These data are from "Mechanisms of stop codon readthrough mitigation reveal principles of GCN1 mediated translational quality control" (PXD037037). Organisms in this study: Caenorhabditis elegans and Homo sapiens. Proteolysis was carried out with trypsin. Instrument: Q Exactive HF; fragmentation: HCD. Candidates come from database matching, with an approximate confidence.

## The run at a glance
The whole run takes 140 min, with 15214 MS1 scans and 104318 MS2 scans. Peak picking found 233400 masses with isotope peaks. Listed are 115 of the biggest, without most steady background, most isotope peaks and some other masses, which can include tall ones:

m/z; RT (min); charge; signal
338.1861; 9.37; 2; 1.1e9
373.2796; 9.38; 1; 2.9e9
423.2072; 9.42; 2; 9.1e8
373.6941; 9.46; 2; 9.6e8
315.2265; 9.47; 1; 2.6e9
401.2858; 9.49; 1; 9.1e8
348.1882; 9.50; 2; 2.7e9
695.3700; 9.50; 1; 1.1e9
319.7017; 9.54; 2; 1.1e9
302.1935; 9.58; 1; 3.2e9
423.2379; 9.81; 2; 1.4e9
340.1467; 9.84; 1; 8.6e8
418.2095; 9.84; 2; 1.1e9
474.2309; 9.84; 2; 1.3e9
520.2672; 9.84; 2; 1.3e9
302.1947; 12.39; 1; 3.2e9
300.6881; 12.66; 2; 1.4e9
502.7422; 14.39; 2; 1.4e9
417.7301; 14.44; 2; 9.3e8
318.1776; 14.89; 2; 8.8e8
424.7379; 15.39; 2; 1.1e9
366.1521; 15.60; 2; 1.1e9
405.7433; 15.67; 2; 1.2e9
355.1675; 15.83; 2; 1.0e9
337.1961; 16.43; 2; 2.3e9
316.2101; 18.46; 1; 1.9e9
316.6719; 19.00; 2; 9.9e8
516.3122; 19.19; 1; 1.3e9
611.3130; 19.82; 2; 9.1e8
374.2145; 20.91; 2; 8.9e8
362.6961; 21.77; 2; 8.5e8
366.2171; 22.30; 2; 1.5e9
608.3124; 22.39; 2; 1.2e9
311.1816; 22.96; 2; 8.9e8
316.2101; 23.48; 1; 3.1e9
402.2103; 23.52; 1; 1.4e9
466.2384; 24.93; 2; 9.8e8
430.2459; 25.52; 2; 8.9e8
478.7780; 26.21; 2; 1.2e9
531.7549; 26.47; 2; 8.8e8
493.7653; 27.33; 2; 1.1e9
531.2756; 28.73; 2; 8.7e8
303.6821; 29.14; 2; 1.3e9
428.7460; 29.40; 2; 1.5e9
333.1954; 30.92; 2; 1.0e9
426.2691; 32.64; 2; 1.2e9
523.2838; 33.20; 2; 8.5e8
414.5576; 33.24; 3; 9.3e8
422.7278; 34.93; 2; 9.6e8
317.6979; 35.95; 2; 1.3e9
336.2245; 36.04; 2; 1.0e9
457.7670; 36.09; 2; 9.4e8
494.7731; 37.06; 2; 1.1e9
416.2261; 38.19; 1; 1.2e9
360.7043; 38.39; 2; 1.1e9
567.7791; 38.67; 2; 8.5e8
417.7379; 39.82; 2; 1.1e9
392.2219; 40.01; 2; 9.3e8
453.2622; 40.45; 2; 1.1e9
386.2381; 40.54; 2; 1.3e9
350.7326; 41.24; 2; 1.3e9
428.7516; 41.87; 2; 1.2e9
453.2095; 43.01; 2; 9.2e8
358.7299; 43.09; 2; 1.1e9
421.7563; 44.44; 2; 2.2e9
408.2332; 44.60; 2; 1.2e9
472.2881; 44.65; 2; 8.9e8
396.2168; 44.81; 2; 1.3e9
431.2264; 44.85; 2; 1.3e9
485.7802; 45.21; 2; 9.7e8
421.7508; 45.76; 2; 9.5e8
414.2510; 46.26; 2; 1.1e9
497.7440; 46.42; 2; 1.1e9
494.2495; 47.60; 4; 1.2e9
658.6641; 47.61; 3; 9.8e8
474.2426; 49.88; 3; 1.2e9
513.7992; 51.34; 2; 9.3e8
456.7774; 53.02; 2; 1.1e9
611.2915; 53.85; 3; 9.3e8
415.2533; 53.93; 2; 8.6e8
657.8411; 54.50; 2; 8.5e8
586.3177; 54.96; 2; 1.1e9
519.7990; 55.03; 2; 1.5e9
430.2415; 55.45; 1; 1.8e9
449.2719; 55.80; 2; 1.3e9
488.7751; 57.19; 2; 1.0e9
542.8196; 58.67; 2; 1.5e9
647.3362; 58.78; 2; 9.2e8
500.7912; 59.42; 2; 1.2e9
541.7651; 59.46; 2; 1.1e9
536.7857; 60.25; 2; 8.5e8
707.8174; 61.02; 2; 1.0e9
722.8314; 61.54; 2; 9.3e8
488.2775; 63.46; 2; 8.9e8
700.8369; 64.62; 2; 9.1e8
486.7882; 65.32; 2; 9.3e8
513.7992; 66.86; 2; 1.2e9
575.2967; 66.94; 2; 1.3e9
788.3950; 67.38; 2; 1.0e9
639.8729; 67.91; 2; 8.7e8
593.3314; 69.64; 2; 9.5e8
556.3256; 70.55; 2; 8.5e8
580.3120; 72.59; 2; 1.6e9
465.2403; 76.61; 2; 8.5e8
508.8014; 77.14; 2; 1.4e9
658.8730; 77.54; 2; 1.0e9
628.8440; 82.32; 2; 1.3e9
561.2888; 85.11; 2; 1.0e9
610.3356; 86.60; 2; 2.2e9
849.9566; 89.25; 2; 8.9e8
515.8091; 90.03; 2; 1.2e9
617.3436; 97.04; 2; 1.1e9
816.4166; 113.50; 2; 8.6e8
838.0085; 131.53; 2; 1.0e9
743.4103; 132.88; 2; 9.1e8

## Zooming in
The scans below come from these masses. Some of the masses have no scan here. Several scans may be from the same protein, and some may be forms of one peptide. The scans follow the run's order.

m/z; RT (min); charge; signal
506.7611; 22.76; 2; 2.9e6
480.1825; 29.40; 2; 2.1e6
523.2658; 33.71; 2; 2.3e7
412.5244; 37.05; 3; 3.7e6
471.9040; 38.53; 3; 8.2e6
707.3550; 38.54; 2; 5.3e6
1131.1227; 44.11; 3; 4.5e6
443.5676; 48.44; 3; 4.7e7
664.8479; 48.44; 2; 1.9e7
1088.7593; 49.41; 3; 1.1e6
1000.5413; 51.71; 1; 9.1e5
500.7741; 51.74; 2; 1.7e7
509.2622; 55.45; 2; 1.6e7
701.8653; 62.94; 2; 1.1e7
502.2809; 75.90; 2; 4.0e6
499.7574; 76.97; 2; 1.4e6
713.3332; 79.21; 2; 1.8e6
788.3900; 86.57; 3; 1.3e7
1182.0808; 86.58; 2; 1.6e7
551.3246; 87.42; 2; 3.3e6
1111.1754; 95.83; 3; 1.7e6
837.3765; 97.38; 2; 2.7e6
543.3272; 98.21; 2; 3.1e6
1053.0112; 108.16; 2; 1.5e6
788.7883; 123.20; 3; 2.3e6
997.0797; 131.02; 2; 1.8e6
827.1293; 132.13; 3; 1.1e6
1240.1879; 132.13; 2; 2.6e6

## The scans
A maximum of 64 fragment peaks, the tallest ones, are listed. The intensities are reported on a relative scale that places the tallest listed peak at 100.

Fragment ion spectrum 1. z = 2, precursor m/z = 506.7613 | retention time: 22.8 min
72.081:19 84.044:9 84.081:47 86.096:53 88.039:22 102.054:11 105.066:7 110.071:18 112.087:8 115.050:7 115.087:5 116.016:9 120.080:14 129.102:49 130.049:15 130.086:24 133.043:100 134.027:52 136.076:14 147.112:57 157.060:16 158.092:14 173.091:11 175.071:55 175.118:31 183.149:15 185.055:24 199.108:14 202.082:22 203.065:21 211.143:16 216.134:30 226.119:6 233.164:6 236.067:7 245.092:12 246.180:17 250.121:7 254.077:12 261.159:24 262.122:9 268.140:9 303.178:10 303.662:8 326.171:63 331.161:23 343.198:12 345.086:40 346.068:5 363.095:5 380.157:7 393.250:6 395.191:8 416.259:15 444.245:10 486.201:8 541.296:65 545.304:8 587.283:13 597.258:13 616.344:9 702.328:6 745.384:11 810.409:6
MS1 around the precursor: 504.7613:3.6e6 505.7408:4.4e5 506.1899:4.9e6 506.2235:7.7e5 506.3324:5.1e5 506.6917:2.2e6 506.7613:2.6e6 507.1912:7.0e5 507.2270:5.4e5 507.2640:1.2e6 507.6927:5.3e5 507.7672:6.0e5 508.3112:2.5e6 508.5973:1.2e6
Candidate peptides: {"TQLTEHQR": 0.60}
From: Zinc finger protein 90 homolog (ZFP90, Q8TF47, Homo sapiens), if the peptide is right
Peak identities: immonium E-18 84.044, immonium L/I 86.096, immonium E 102.054, immonium H 110.071, immonium R-17 112.087, y1-17 158.092, y1 175.118, y2 303.178, b3-17 326.171, b3 343.198, b4 444.245

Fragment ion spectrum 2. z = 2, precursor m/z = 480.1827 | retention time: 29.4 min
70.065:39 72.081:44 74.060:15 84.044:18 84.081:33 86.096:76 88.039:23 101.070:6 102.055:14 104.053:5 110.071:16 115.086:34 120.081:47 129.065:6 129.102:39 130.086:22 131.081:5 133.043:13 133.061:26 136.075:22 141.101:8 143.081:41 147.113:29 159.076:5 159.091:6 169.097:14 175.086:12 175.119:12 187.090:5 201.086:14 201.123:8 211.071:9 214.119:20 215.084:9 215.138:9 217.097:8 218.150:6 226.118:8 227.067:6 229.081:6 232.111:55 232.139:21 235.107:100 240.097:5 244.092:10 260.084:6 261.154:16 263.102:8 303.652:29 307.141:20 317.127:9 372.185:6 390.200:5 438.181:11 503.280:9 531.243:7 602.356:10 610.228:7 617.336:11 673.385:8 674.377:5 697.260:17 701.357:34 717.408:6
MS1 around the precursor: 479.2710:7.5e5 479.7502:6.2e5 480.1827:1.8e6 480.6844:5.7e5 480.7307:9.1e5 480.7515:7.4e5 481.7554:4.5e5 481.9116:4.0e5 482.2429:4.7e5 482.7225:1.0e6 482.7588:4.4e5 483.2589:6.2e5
Candidate peptides: {"DFSGDMC(+57.02)K": 0.99}
From: Nucleolar transcription factor 1 (UBTF, P17480, Homo sapiens)
Peak identities: immonium K-17 84.081, a1 88.039, immonium M 104.053, immonium F 120.081, y1-18 129.102, y1-17 130.086, immonium C(cam) 133.043, y1 147.113, a2 235.107, int SGD 260.084, b2 263.102, y2 307.141, y3 438.181, y5 610.228, y6 697.260

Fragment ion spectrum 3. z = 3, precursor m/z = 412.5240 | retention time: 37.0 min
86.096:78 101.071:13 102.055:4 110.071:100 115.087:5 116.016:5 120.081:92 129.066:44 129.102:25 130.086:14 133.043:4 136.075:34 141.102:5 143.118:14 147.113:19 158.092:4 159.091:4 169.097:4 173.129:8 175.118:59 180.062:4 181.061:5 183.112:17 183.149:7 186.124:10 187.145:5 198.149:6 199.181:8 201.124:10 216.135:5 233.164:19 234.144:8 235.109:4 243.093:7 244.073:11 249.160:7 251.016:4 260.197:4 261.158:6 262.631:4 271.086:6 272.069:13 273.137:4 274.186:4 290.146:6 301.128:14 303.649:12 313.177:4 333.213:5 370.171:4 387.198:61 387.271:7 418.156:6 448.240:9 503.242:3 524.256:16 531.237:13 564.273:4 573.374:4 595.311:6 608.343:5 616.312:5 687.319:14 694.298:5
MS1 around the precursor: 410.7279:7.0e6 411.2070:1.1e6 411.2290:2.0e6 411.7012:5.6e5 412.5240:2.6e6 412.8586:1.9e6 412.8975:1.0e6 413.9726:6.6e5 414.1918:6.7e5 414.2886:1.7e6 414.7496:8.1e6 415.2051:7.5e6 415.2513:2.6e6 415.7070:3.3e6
Candidate peptides: {"QC(+57.02)FLYHPDR": 0.99}
From: DnaJ homolog subfamily C member 30, mitochondrial (DNAJC30, Q96LL9, Homo sapiens)
Peak identities: immonium L/I 86.096, a1 101.071, immonium H 110.071, immonium F 120.081, immonium C(cam) 133.043, immonium Y 136.075, y1-17 158.092, y1 175.118, int FL-28 233.164, int FL 261.158, y4^2 262.631, b2-18 271.086, b2-17 272.069, y2 290.146, int YH 301.128, y3-17 370.171, y3 387.198, b3-18 418.156, y4 524.256, y5 687.319, b5-18 694.298

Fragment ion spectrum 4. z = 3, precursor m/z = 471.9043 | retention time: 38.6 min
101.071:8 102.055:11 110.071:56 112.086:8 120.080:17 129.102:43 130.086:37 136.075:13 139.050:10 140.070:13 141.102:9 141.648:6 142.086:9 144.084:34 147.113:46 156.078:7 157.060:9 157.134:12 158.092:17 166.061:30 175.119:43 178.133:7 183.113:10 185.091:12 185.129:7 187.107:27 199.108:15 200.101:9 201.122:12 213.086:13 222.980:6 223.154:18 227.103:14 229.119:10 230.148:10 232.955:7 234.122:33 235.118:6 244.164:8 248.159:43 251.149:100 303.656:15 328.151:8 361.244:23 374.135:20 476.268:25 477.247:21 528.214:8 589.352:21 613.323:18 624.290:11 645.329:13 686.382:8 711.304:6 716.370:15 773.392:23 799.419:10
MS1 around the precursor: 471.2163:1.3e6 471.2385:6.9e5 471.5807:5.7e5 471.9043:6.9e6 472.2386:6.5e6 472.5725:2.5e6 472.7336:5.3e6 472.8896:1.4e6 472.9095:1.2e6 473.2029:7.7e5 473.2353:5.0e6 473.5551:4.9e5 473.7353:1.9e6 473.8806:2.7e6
Candidate peptides: {"LHPEM(+15.99)SNLDLTK": 0.99}
From: Nucleolar transcription factor 1 (UBTF, P17480, Homo sapiens)
Peak identities: immonium E 102.055, immonium H 110.071, y1-18 129.102, y1-17 130.086, y1 147.113, int PE-28 199.108, int LD-28 201.122, a2 223.154, int PE 227.103, int LD 229.119, y2-18 230.148, int HP 235.118, y2 248.159, b2 251.149, y3 361.244, int PEM(+15.99) 374.135, y4 476.268, b4 477.247, y5 589.352, b5 624.290, y6-17 686.382, b6 711.304, y7-17 773.392

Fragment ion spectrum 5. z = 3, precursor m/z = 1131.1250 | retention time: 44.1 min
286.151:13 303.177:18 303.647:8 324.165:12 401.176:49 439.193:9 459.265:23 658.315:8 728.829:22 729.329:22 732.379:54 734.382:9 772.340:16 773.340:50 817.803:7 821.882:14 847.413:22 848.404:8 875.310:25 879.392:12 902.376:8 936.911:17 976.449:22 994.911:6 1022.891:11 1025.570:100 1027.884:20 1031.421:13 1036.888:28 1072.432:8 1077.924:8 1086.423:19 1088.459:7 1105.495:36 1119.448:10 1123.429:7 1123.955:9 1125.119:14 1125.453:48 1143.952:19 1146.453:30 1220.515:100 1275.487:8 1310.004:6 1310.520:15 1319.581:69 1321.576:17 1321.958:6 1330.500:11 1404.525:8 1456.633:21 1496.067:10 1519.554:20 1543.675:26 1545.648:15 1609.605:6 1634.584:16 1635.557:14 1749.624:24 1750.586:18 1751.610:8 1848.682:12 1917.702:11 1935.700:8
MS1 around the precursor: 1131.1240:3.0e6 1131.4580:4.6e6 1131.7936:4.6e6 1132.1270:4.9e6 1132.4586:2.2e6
Candidate peptides: {"REDKEDEEDEEDDDVSHVDEEDC(+57.02)LGVQR": 0.99}
From: Peroxisomal membrane protein PEX14 (PEX14, O75381, Homo sapiens)
Peak identities: b2 286.151, y2 303.177, int VSH 324.165, b3 401.176, int DVSH 439.193, y4 459.265, b5 658.315, y12^2 728.829, y12^2 iso1 729.329, y6 732.379, y13^2 772.340, b6 773.340, b13^2 817.803, y14^2 821.882, y7 847.413, b14^2 875.310, y15^2 879.392, b7 902.376, y16^2 936.911, y8 976.449, b17-18^2 1027.884, b8 1031.421, b17^2 1036.888, b18-17^2 1077.924, b18^2 1086.423, y9-17 1088.459, y9 1105.495, parent-18^3 1125.119, parent-17^3 1125.453, b19^2 1143.952, b9 1146.453, y10 1220.515, b10 1275.487, y22^2 1310.004, y11 1319.581, b22-17^2 1321.958, b22^2 1330.500, b11 1404.525, y12 1456.633, b12 1519.554, y13 1543.675, y27-17^2 1609.605, b13 1634.584, b14 1749.624, b15 1848.682, b16-18 1917.702, b16 1935.700

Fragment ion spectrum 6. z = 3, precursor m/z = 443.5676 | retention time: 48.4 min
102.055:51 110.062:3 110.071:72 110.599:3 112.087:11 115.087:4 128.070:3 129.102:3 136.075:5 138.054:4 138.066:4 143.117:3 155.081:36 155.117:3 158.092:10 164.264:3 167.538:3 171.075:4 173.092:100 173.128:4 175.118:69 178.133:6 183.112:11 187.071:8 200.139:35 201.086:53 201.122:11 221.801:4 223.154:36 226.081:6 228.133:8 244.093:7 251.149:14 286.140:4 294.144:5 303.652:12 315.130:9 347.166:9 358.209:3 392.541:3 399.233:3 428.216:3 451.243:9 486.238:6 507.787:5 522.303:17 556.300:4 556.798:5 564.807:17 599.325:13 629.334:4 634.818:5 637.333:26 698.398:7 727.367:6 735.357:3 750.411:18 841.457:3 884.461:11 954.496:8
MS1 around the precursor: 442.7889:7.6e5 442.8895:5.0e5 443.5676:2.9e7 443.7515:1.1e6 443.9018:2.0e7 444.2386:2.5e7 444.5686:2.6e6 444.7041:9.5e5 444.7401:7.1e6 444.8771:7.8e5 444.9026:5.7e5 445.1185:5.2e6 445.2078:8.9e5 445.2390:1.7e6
Candidate peptides: {"AENLGEVLRGDR": 0.99}
From: Transmembrane 9 superfamily member 4 (TM9SF4, Q92544, Homo sapiens)
Peak identities: immonium E 102.055, immonium R-17 112.087, y1-17 158.092, a2 173.092, y1 175.118, int GE 187.071, int NL-28 200.139, b2 201.086, int EN-18 226.081, int NL 228.133, int EN 244.093, int GEV 286.140, b3 315.130, y3 347.166, y6^2 358.209, b4 428.216, y8^2 451.243, y4-17 486.238, y9^2 507.787, y10-17^2 556.300, y10-17^2 iso1 556.798, y10^2 564.807, y5-17 599.325, y11^2 629.334, y6-17 698.398, y8-17 884.461

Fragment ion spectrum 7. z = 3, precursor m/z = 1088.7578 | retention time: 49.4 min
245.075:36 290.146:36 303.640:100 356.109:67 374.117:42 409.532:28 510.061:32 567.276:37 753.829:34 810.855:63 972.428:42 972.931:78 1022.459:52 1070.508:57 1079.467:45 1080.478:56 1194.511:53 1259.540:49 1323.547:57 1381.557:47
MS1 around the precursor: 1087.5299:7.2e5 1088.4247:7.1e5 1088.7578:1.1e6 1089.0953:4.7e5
Candidate peptides: {"EDEEDEEDDDVSHVDEEDC(+57.02)LGVQREDR via the M+1 peak": 0.90}
From: Peroxisomal membrane protein PEX14 (PEX14, O75381, Homo sapiens)
Peak identities: b2 245.075, y2 290.146, b3-18 356.109, b3 374.117, y13^2 810.855, y16^2 972.428, y16^2 iso1 972.931, y18^2 1079.467, y20^2 1194.511, y22^2 1323.547

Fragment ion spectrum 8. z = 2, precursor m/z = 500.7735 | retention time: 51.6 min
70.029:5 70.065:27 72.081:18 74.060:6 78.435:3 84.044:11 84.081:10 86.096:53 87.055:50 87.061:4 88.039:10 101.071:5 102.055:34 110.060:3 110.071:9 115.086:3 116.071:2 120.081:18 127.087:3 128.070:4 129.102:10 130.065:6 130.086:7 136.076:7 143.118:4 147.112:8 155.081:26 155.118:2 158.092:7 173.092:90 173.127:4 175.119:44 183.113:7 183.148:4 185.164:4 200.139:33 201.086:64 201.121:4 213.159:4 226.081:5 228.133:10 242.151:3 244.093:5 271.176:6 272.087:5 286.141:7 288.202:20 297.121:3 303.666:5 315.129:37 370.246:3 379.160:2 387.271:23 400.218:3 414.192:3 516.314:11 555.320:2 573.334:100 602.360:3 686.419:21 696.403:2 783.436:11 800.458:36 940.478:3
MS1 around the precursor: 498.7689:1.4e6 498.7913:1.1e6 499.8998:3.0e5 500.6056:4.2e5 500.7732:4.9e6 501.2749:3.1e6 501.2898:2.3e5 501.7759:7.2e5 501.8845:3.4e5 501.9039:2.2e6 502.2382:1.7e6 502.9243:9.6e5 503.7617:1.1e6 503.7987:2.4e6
Relative to scan 6, the neutral mass is about 328.15 Da lighter. The peaks in common include that scan's b2, b3 and y1.
Candidate peptides: {"AENLGEVLR": 0.99}
From: Transmembrane 9 superfamily member 4 (TM9SF4, Q92544, Homo sapiens)
Peak identities: immonium V 72.081, immonium E-18 84.044, immonium L/I 86.096, immonium N 87.055, immonium E 102.055, y1-17 158.092, a2 173.092, y1 175.119, int VL-28 185.164, int NL-28 200.139, b2 201.086, int VL 213.159, int EN-18 226.081, int NL 228.133, int EN 244.093, y2-17 271.176, int GEV 286.141, y2 288.202, b3-18 297.121, b3 315.129, y3-17 370.246, y3 387.271, y4 516.314, y5-18 555.320, y5 573.334, y6 686.419, y7-17 783.436, y7 800.458

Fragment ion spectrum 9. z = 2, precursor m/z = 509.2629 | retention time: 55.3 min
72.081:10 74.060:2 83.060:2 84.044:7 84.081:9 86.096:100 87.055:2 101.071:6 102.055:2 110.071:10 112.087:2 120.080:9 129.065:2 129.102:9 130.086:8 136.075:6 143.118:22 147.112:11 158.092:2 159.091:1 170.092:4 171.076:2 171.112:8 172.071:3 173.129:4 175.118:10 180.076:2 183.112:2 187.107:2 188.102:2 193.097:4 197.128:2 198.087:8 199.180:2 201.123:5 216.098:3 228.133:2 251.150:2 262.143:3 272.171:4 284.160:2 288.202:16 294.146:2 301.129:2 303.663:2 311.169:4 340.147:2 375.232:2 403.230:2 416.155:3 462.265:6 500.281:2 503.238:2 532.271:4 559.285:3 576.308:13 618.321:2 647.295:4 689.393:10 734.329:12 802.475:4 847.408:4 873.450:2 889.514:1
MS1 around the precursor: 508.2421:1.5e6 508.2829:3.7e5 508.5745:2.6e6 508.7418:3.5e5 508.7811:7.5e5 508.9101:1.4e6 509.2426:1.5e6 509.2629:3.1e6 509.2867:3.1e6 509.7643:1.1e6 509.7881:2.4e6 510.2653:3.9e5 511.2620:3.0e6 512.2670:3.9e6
Candidate peptides: {"GLLSDEDLR": 0.99}
From: DnaJ homolog subfamily C member 30, mitochondrial (DNAJC30, Q96LL9, Homo sapiens)
Peak identities: immonium E-18 84.044, immonium L/I 86.096, immonium E 102.055, immonium R-17 112.087, a2 143.118, y1-17 158.092, b2 171.112, int LS-28 173.129, y1 175.118, int LS-18 183.112, int LS 201.123, y2 288.202, y3 403.230, y4 532.271, y5 647.295, y6 734.329, y7 847.408

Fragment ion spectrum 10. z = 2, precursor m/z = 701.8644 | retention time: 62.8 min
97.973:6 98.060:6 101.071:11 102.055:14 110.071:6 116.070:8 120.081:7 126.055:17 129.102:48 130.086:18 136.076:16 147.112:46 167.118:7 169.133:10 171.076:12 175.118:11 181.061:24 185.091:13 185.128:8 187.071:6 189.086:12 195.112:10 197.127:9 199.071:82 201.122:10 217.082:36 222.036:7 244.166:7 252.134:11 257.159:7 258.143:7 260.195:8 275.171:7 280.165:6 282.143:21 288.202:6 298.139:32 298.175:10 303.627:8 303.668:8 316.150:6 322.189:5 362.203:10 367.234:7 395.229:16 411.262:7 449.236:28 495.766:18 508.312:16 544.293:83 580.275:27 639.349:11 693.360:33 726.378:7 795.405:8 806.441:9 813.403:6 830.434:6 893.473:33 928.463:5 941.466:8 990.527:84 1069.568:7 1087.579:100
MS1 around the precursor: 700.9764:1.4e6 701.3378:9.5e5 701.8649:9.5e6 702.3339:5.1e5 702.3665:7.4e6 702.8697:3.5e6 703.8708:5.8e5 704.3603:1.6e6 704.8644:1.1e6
Candidate peptides: {"ESVPPSIIMSSQK": 0.99}
From: NADH dehydrogenase [ubiquinone] 1 alpha subcomplex subunit 7 (NDUFA7, O95182, Homo sapiens)
Peak identities: immonium Q 101.071, a1 102.055, y1-18 129.102, y1-17 130.086, y1 147.112, int PP-28 167.118, int VP-28 169.133, int PS 185.091, a2 189.086, int PP 195.112, int VP 197.127, b2-18 199.071, int SI 201.122, b2 217.082, y2-18 257.159, y2-17 258.143, y2 275.171, int PSI-18 280.165, int PPS 282.143, b3-18 298.139, int PSI 298.175, b3 316.150, y3 362.203, int PPSI 395.229, int PSII 411.262, y4 449.236, y9^2 495.766, int PPSII 508.312, y10^2 544.293, y5 580.275, int PPSIIM 639.349, y6 693.360, y7 806.441, y8 893.473, y9 990.527, y10-18 1069.568, y10 1087.579

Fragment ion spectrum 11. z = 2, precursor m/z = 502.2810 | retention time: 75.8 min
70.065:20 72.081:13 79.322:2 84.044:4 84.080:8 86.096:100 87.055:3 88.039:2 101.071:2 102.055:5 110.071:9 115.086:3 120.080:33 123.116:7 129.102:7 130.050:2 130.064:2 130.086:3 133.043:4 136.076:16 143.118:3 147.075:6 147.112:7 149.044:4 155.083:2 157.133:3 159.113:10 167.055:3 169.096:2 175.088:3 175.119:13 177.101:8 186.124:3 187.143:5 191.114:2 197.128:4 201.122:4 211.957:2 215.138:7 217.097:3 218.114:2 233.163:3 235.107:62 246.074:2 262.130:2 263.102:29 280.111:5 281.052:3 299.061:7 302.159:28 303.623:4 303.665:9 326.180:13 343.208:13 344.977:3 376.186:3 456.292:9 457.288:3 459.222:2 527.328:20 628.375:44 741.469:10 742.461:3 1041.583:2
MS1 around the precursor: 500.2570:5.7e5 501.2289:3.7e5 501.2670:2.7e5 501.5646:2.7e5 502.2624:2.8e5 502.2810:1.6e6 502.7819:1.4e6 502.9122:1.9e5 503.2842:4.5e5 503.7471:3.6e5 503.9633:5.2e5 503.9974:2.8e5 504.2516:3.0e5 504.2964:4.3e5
Candidate peptides: {"DFITALPAR": 0.99}
From: F-box/WD repeat-containing protein 1A (BTRC, Q9Y297, Homo sapiens)
Peak identities: immonium P 70.065, immonium L/I 86.096, a1 88.039, immonium F 120.080, int PA 169.096, y1 175.119, int IT-28 187.143, int IT-18 197.128, int IT 215.138, a2 235.107, b2 263.102, y3-17 326.180, y3 343.208, b3 376.186, y4 456.292, b4-18 459.222, y5 527.328, y6 628.375

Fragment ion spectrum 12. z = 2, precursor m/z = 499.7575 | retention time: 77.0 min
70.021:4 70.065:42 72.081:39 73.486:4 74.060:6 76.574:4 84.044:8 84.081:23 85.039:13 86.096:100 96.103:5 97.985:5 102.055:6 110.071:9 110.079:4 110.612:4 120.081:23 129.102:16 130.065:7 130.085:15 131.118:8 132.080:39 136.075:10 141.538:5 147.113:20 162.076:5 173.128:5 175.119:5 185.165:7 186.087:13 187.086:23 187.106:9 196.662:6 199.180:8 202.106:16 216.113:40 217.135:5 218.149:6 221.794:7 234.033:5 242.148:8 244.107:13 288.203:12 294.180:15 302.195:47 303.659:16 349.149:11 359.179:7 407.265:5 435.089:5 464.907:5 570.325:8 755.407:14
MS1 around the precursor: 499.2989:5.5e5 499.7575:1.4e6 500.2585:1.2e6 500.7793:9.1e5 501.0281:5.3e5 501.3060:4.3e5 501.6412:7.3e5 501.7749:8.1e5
Candidate peptides: {"GWGQYLFK": 0.99}
From: F-box/WD repeat-containing protein 1A (BTRC, Q9Y297, Homo sapiens)
Peak identities: immonium Q-17 84.044, immonium K-17 84.081, immonium L/I 86.096, immonium F 120.081, y1-18 129.102, y1-17 130.085, immonium Y 136.075, y1 147.113, a2 216.113, b2 244.107, y2 294.180, int GQY 349.149, y3 407.265, y4 570.325, y6 755.407

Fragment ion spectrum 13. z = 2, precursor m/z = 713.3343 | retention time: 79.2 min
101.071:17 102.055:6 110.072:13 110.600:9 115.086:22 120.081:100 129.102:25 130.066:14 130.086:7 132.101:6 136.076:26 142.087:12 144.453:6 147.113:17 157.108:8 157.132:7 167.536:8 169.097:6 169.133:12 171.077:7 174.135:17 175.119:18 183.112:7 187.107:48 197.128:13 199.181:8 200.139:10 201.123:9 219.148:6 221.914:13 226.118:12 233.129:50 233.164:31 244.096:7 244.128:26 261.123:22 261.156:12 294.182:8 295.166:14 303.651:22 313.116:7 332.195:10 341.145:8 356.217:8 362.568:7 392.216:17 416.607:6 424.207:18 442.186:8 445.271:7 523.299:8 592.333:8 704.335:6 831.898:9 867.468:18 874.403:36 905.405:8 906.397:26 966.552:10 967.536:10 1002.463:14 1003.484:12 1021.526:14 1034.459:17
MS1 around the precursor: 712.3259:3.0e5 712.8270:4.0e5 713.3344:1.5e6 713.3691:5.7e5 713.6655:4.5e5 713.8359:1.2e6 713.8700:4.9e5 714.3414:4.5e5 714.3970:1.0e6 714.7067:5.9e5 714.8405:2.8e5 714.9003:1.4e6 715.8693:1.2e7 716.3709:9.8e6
Candidate peptides: {"RW(+31.99)ELSSDQPYL": 0.35}
From: NADH dehydrogenase [ubiquinone] 1 alpha subcomplex subunit 7 (NDUFA7, O95182, Homo sapiens), if the peptide is right
Peak identities: immonium Q 101.071, immonium E 102.055, y1 132.101, immonium Y 136.076, y2 295.166, y3 392.216, b5 704.335, b7 906.397, b8 1034.459

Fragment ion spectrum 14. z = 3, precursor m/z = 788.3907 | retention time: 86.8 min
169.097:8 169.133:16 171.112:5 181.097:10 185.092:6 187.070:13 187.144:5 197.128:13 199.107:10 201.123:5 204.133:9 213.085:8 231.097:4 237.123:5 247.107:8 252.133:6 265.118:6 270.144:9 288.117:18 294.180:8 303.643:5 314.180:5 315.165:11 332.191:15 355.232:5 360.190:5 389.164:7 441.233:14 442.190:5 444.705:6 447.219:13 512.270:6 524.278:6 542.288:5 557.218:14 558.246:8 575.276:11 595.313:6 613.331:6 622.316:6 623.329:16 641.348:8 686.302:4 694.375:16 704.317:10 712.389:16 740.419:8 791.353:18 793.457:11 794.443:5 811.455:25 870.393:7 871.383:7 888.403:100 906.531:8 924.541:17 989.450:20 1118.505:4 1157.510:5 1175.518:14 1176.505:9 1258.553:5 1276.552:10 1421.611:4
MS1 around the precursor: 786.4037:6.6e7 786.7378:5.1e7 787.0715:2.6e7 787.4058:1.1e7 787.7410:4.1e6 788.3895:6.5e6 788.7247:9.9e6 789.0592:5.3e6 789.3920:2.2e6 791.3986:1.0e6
Candidate peptides: {"APTIETVVLYTGETPSEQDQGK": 0.99}
From: Large ribosomal subunit protein bL32m (MRPL32, Q9BYC8, Homo sapiens)
Peak identities: b2 169.097, int PT-28 171.112, int PT-18 181.097, int PS 185.092, int GE 187.070, int PT 199.107, int TV 201.123, y2 204.133, int ET-18 213.085, int ET 231.097, int YT-28 237.123, int YT-18 247.107, b3-18 252.133, int YT 265.118, b3 270.144, int TGE 288.117, y3-18 314.180, y3-17 315.165, y3 332.191, int TGET 389.164, int PTIE 441.233, int PSEQ 442.190, y8^2 444.705, y4 447.219, b5 512.270, int PSEQD 557.218, y5-17 558.246, y5 575.276, b6-18 595.313, int PTIETV 641.348, y6-18 686.302, b7-18 694.375, y6 704.317, b7 712.389, y7 791.353, b8 811.455, y8-18 870.393, y8-17 871.383, y8 888.403, b9-18 906.531, b9 924.541, y9 989.450, y10 1118.505, y11-18 1157.510, y11 1175.518, y12-18 1258.553, y12 1276.552, y13-18 1421.611

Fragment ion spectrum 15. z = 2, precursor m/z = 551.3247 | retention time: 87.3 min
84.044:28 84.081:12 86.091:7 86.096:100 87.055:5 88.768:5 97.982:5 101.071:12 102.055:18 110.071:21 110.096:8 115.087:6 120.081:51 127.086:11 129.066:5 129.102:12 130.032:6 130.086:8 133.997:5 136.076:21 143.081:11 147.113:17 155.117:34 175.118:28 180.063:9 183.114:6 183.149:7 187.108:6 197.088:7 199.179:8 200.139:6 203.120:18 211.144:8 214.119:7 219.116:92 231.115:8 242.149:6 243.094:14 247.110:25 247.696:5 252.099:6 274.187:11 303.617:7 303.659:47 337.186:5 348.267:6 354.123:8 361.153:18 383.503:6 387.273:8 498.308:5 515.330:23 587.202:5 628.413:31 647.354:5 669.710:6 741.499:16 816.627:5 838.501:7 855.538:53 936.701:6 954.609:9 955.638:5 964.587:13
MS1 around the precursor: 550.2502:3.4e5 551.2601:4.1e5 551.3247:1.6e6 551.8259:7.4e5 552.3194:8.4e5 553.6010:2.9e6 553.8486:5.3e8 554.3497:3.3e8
Candidate peptides: {"M(+15.99)VNLLQIVR": 0.99}
From: NADH dehydrogenase [ubiquinone] 1 beta subcomplex subunit 1 (NDUFB1, O75438, Homo sapiens)
Peak identities: immonium Q-17 84.044, immonium L/I 86.096, immonium N 87.055, immonium Q 101.071, y1 175.118, b2-64 183.114, int VN 214.119, a2 219.116, int LQ 242.149, b2 247.110, y2 274.187, b3 361.153, y3 387.273, y4-17 498.308, y4 515.330, y5 628.413, y6 741.499, y7-17 838.501, y7 855.538, y8 954.609

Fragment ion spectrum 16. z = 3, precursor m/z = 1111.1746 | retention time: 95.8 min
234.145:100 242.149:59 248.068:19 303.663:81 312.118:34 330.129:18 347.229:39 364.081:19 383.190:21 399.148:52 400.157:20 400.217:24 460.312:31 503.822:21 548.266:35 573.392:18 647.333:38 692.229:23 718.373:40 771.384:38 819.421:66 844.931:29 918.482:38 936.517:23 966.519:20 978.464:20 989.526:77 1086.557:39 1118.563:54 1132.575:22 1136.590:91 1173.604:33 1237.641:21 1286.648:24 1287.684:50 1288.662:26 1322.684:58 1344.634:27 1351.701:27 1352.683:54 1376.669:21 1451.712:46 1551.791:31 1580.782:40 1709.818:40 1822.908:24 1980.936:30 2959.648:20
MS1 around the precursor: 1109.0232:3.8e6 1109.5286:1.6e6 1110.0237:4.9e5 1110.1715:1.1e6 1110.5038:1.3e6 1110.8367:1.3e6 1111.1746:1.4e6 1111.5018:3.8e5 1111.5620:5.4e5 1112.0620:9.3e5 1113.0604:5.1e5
Candidate peptides: {"EAESC(+57.02)DC(+57.02)LQGFQMTHSLGGGTGSGMGTLLISK via the M+2 peak": 0.60}
From: Tubulin beta-4 chain (tbb-4, P41937, Caenorhabditis elegans), if the peptide is right
Peak identities: y2 234.145, b3-18 312.118, b3 330.129, y3 347.229, b4-18 399.148, y4 460.312, y5 573.392, y10-17 989.526

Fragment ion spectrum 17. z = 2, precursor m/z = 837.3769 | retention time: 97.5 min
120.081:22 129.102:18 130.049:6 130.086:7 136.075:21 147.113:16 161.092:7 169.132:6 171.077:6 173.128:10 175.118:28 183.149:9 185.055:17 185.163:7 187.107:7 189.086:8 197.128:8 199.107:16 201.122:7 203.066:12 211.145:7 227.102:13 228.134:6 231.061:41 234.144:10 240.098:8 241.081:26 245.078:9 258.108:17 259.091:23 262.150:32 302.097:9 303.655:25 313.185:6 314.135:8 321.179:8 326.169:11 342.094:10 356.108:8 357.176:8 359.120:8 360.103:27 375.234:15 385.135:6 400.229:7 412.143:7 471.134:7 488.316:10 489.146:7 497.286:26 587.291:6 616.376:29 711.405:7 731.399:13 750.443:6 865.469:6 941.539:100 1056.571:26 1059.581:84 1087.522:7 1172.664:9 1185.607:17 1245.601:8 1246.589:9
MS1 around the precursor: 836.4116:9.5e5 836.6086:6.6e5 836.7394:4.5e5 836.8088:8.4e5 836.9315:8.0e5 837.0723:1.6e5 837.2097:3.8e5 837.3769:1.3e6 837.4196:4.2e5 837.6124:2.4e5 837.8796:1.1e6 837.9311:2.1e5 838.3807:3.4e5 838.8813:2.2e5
Candidate peptides: {"DDEEEDPLDQLISR": 0.99}
From: Cytochrome c oxidase assembly factor 4 homolog, mitochondrial (COA4, Q9NYJ1, Homo sapiens)
Peak identities: y1 175.118, a2 203.066, b2 231.061, y2 262.150, int DPL 326.169, b3-18 342.094, int LDQ 357.176, b3 360.103, y3 375.234, b4-18 471.134, y4 488.316, b4 489.146, y5 616.376, y6 731.399, y8 941.539, y9 1056.571, y10 1185.607

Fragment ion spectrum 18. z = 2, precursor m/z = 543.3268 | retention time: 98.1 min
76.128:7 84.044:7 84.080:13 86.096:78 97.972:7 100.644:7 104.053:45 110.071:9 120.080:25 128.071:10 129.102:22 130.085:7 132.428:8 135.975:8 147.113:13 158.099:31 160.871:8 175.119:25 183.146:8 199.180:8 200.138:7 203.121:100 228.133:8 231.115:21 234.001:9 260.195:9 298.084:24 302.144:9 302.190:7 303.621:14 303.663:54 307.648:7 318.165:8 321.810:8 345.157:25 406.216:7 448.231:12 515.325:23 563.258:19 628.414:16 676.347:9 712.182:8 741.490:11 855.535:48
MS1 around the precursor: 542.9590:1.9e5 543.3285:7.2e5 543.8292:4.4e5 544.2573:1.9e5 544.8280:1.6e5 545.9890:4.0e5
Compared with scan 15, this peptide measures about 16.00 Da lighter. The peaks in common include scan 15's y1, y4, y5, y6 and y7. Moved by the same mass: scan 15's b2 to 231.115, b3 to 345.157.
Candidate peptides: {"MVNLLQIVR": 0.99}
From: NADH dehydrogenase [ubiquinone] 1 beta subcomplex subunit 1 (NDUFB1, O75438, Homo sapiens)
Peak identities: immonium Q-17 84.044, immonium L/I 86.096, immonium M 104.053, y1 175.119, int NL-28 200.138, a2 203.121, int NL 228.133, b2 231.115, b3 345.157, y4 515.325, y5 628.414, y6 741.490, y7 855.535

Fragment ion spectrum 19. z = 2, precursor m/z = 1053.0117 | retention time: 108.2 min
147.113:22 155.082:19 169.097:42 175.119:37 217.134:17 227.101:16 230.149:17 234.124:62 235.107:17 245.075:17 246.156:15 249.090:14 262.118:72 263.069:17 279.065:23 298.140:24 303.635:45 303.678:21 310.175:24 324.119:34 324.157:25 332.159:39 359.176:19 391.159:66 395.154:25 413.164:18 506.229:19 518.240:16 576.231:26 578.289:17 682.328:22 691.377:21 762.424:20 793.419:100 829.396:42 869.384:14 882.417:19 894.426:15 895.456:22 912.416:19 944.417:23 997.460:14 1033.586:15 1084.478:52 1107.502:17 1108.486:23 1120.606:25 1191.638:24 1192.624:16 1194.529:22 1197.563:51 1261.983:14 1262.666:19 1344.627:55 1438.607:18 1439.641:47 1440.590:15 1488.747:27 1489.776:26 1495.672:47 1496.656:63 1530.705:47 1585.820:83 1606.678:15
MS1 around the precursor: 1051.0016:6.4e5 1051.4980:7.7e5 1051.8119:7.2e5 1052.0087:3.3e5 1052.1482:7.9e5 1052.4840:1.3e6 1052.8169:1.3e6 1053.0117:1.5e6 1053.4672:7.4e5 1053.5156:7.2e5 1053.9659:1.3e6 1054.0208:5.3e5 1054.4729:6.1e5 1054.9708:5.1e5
Candidate peptides: {"NFEEPPEAASSALALMNSVK": 0.99}
From: Coiled-coil domain-containing protein 106 (CCDC106, Q9BWC9, Homo sapiens)
Peak identities: y1 147.113, a2 234.124, b2 262.118, int PEA 298.140, int EPP 324.157, int LMN 359.176, b3 391.159, y5 578.289, y6 691.377, y7 762.424, y16^2 793.419, y10 1033.586, y11 1120.606, y12 1191.638, y13 1262.666, y15 1488.747, y16 1585.820

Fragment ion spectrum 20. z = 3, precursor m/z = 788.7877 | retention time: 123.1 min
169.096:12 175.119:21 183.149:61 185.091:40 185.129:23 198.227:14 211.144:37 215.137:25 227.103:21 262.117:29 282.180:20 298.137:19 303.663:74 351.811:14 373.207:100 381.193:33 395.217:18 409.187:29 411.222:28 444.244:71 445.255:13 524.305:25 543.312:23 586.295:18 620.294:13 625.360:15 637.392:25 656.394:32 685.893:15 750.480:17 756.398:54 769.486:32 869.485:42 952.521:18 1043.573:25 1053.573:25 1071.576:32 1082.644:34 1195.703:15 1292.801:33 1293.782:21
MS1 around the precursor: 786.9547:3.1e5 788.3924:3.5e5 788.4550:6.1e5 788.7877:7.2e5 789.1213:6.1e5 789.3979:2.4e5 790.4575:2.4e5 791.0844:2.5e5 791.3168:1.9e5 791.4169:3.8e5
Candidate peptides: {"VDRNTVALTTPIAELLIVAPEK via the M+1 peak": 0.90}
From: Coiled-coil domain-containing protein 106 (CCDC106, Q9BWC9, Homo sapiens)
Peak identities: int AP 169.096, int PI-28 183.149, int AL 185.129, int PI 211.144, int LT 215.137, int PE 227.103, int PIA 282.180, int APE 298.137, y3 373.207, int PIAE 411.222, y4 444.244, int PIAEL 524.305, y5 543.312, b5 586.295, int PIAELL 637.392, y6 656.394, b7 756.398, y7 769.486, b8 869.485, b9-18 952.521, b10-18 1053.573, b10 1071.576, y10 1082.644

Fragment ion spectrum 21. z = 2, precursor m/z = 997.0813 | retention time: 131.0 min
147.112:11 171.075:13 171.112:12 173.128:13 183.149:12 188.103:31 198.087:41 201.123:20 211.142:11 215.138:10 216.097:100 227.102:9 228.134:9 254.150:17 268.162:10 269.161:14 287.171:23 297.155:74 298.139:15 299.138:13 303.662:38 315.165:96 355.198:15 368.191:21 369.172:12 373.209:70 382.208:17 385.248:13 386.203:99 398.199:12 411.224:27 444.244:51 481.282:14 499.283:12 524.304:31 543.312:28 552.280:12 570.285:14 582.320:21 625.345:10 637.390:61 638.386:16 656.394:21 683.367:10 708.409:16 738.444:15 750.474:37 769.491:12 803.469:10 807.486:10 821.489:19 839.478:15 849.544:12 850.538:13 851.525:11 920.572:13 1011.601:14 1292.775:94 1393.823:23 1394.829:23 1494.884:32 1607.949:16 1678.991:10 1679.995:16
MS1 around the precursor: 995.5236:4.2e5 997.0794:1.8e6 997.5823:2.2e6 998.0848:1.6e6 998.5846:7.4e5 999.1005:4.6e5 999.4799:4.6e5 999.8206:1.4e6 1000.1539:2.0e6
Candidate peptides: {"NTVALTTPIAELLIVAPEK": 0.99}
From: Coiled-coil domain-containing protein 106 (CCDC106, Q9BWC9, Homo sapiens)
Peak identities: y1 147.112, int VA 171.112, int TV-28 173.128, int PI-28 183.149, a2 188.103, b2-18 198.087, int TV 201.123, int PI 211.142, int LT 215.138, b2 216.097, int PE 227.102, a3 287.171, b3-18 297.155, b3-17 298.139, b3 315.165, y3-18 355.198, b4-18 368.191, b4-17 369.172, y3 373.209, b4 386.203, int PIAE 411.224, y4 444.244, b5-18 481.282, b5 499.283, int PIAEL 524.304, y5 543.312, b6-18 582.320, int PIAELL 637.390, y6-18 638.386, y6 656.394, b7-18 683.367, y9 1011.601, y12 1292.775, y13 1393.823, y13 iso1 1394.829, y14 1494.884, y15 1607.949, y16 1678.991, y16 iso1 1679.995

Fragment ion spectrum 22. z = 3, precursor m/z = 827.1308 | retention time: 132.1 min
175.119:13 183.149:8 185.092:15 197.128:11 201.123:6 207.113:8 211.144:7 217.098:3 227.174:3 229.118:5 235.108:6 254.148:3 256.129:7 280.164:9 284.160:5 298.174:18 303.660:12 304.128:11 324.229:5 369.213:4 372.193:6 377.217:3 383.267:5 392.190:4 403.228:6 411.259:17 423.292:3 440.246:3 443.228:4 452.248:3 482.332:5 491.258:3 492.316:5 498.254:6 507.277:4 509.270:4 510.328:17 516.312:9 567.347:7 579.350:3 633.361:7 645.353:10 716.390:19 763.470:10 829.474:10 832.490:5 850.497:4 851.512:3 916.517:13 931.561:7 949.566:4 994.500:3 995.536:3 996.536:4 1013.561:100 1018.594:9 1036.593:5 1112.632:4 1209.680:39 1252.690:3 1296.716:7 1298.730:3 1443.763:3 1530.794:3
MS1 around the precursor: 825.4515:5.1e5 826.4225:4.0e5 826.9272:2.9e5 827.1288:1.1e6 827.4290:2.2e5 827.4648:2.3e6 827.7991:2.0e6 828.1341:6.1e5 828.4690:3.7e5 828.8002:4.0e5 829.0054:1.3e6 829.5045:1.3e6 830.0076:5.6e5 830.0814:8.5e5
Candidate peptides: {"SPLLVGPVSVSFSPVPSLAEIVER": 0.99}
From: Beta-1,4-galactosyltransferase 3 (B4GALT3, O60512, Homo sapiens)
Peak identities: y1 175.119, int PL-28 183.149, b2 185.092, int PV 197.128, int SL 201.123, int SF-28 207.113, int PL 211.144, int SF-18 217.098, int LL 227.174, int VE 229.118, int SF 235.108, int VGP 254.148, b3-18 280.164, int PVS 284.160, b3 298.174, int PLL 324.229, int PSLA 369.213, y3 403.228, b4 411.259, int PLLV 423.292, a5 482.332, b5-18 492.316, int PSLAE 498.254, y9^2 507.277, b5 510.328, y4 516.312, b6 567.347, y5 645.353, y6 716.390, b8 763.470, y7 829.474, b9-18 832.490, b9 850.497, y8 916.517, b10-18 931.561, b10 949.566, y9-18 995.536, y9-17 996.536, y9 1013.561, b11-18 1018.594, b11 1036.593, y10 1112.632, y11 1209.680, b13-18 1252.690, y12 1296.716, y13 1443.763, y14 1530.794

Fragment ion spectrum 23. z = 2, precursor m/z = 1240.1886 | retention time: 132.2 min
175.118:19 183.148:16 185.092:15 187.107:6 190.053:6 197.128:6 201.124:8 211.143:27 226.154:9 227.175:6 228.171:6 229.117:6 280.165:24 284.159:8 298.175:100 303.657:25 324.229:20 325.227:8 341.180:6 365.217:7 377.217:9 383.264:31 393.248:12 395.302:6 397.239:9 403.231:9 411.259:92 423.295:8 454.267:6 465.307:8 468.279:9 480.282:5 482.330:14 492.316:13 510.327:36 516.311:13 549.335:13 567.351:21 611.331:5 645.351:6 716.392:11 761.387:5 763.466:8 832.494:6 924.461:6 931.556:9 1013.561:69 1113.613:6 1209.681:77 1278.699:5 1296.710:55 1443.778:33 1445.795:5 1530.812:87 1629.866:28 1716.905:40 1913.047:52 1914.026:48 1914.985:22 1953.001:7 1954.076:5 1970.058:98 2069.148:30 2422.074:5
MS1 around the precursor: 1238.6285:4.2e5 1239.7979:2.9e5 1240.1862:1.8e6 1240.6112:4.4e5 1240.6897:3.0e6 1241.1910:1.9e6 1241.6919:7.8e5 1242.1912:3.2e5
The same neutral mass as scan 22, at another charge and at about the same time. Recurring here: scan 22's y4, y5, y6, y9, y11, y12, y13 and y14.
Candidate peptides: {"SPLLVGPVSVSFSPVPSLAEIVER": 0.99}
From: Beta-1,4-galactosyltransferase 3 (B4GALT3, O60512, Homo sapiens)
Peak identities: y1 175.118, int PL-28 183.148, b2 185.092, int VS 187.107, int PV 197.128, int SL 201.124, int PL 211.143, int LL 227.175, int VE 229.117, b3-18 280.165, int PVS 284.159, b3 298.175, int PLL 324.229, int GPVS 341.180, a4 383.264, b4-18 393.248, y3 403.231, b4 411.259, int PLLV 423.295, a5 482.330, b5-18 492.316, b5 510.327, y4 516.311, b6-18 549.335, b6 567.351, y5 645.351, y6 716.392, b8 763.466, b9-18 832.494, b10-18 931.556, y9 1013.561, y11 1209.681, y12-18 1278.699, y12 1296.710, y13 1443.778, y14 1530.812, y15 1629.866, y16 1716.905, y18 1913.047, y19 1970.058

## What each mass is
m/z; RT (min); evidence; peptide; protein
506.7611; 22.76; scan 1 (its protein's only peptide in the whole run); TQLTEHQR (uncertain); ZFP90, if the peptide is right (rests on one peptide)
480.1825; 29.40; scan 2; DFSGDMC(+57.02)K; UBTF
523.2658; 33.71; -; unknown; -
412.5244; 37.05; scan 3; QC(+57.02)FLYHPDR; DNAJC30
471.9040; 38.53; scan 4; LHPEM(+15.99)SNLDLTK; UBTF
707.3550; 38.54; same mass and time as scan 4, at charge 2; LHPEM(+15.99)SNLDLTK; UBTF
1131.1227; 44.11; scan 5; REDKEDEEDEEDDDVSHVDEEDC(+57.02)LGVQR; PEX14
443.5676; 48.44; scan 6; AENLGEVLRGDR; TM9SF4
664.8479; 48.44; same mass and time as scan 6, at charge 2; AENLGEVLRGDR; TM9SF4
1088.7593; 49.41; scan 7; EDEEDEEDDDVSHVDEEDC(+57.02)LGVQREDR via the M+1 peak; PEX14
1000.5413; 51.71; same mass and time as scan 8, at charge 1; AENLGEVLR; TM9SF4
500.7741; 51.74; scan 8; AENLGEVLR; TM9SF4
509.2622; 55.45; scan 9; GLLSDEDLR; DNAJC30
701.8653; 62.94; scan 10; ESVPPSIIMSSQK; NDUFA7
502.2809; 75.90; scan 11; DFITALPAR; BTRC
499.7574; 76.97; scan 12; GWGQYLFK; BTRC
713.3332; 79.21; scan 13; RW(+31.99)ELSSDQPYL (only a guess); NDUFA7, if the peptide is right
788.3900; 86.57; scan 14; APTIETVVLYTGETPSEQDQGK; MRPL32
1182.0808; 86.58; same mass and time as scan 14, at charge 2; APTIETVVLYTGETPSEQDQGK; MRPL32
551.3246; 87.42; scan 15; M(+15.99)VNLLQIVR; NDUFB1
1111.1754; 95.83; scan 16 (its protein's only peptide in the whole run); EAESC(+57.02)DC(+57.02)LQGFQMTHSLGGGTGSGMGTLLISK via the M+2 peak (uncertain); tbb-4, if the peptide is right (rests on one peptide)
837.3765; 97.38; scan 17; DDEEEDPLDQLISR; COA4
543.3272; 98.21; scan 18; MVNLLQIVR; NDUFB1
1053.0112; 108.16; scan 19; NFEEPPEAASSALALMNSVK; CCDC106
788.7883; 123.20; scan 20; VDRNTVALTTPIAELLIVAPEK via the M+1 peak; CCDC106
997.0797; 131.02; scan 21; NTVALTTPIAELLIVAPEK; CCDC106
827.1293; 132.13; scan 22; SPLLVGPVSVSFSPVPSLAEIVER; B4GALT3
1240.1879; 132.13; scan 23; SPLLVGPVSVSFSPVPSLAEIVER; B4GALT3

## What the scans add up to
- Scans 2 and 4: 2 peptides of Nucleolar transcription factor 1 (UBTF, P17480, Homo sapiens). These scans cover residues 62-69 and 133-144 of its 764 residues.
- Scans 3 and 9: 2 peptides of DnaJ homolog subfamily C member 30, mitochondrial (DNAJC30, Q96LL9, Homo sapiens). These scans cover residues 72-80 and 113-121 of its 226 residues.
- Scans 5 and 7: 2 peptides of Peroxisomal membrane protein PEX14 (PEX14, O75381, Homo sapiens). These scans cover residues 320-350 of its 377 residues.
- Scans 6 and 8: 2 peptides of Transmembrane 9 superfamily member 4 (TM9SF4, Q92544, Homo sapiens). These scans cover residues 73-84 of its 642 residues.
- Scans 11 and 12: 2 peptides of F-box/WD repeat-containing protein 1A (BTRC, Q9Y297, Homo sapiens). These scans cover residues 179-187 and 247-254 of its 605 residues.
- Scans 19, 20 and 21: 3 peptides of Coiled-coil domain-containing protein 106 (CCDC106, Q9BWC9, Homo sapiens). These scans cover residues 43-62 and 208-229 of its 280 residues.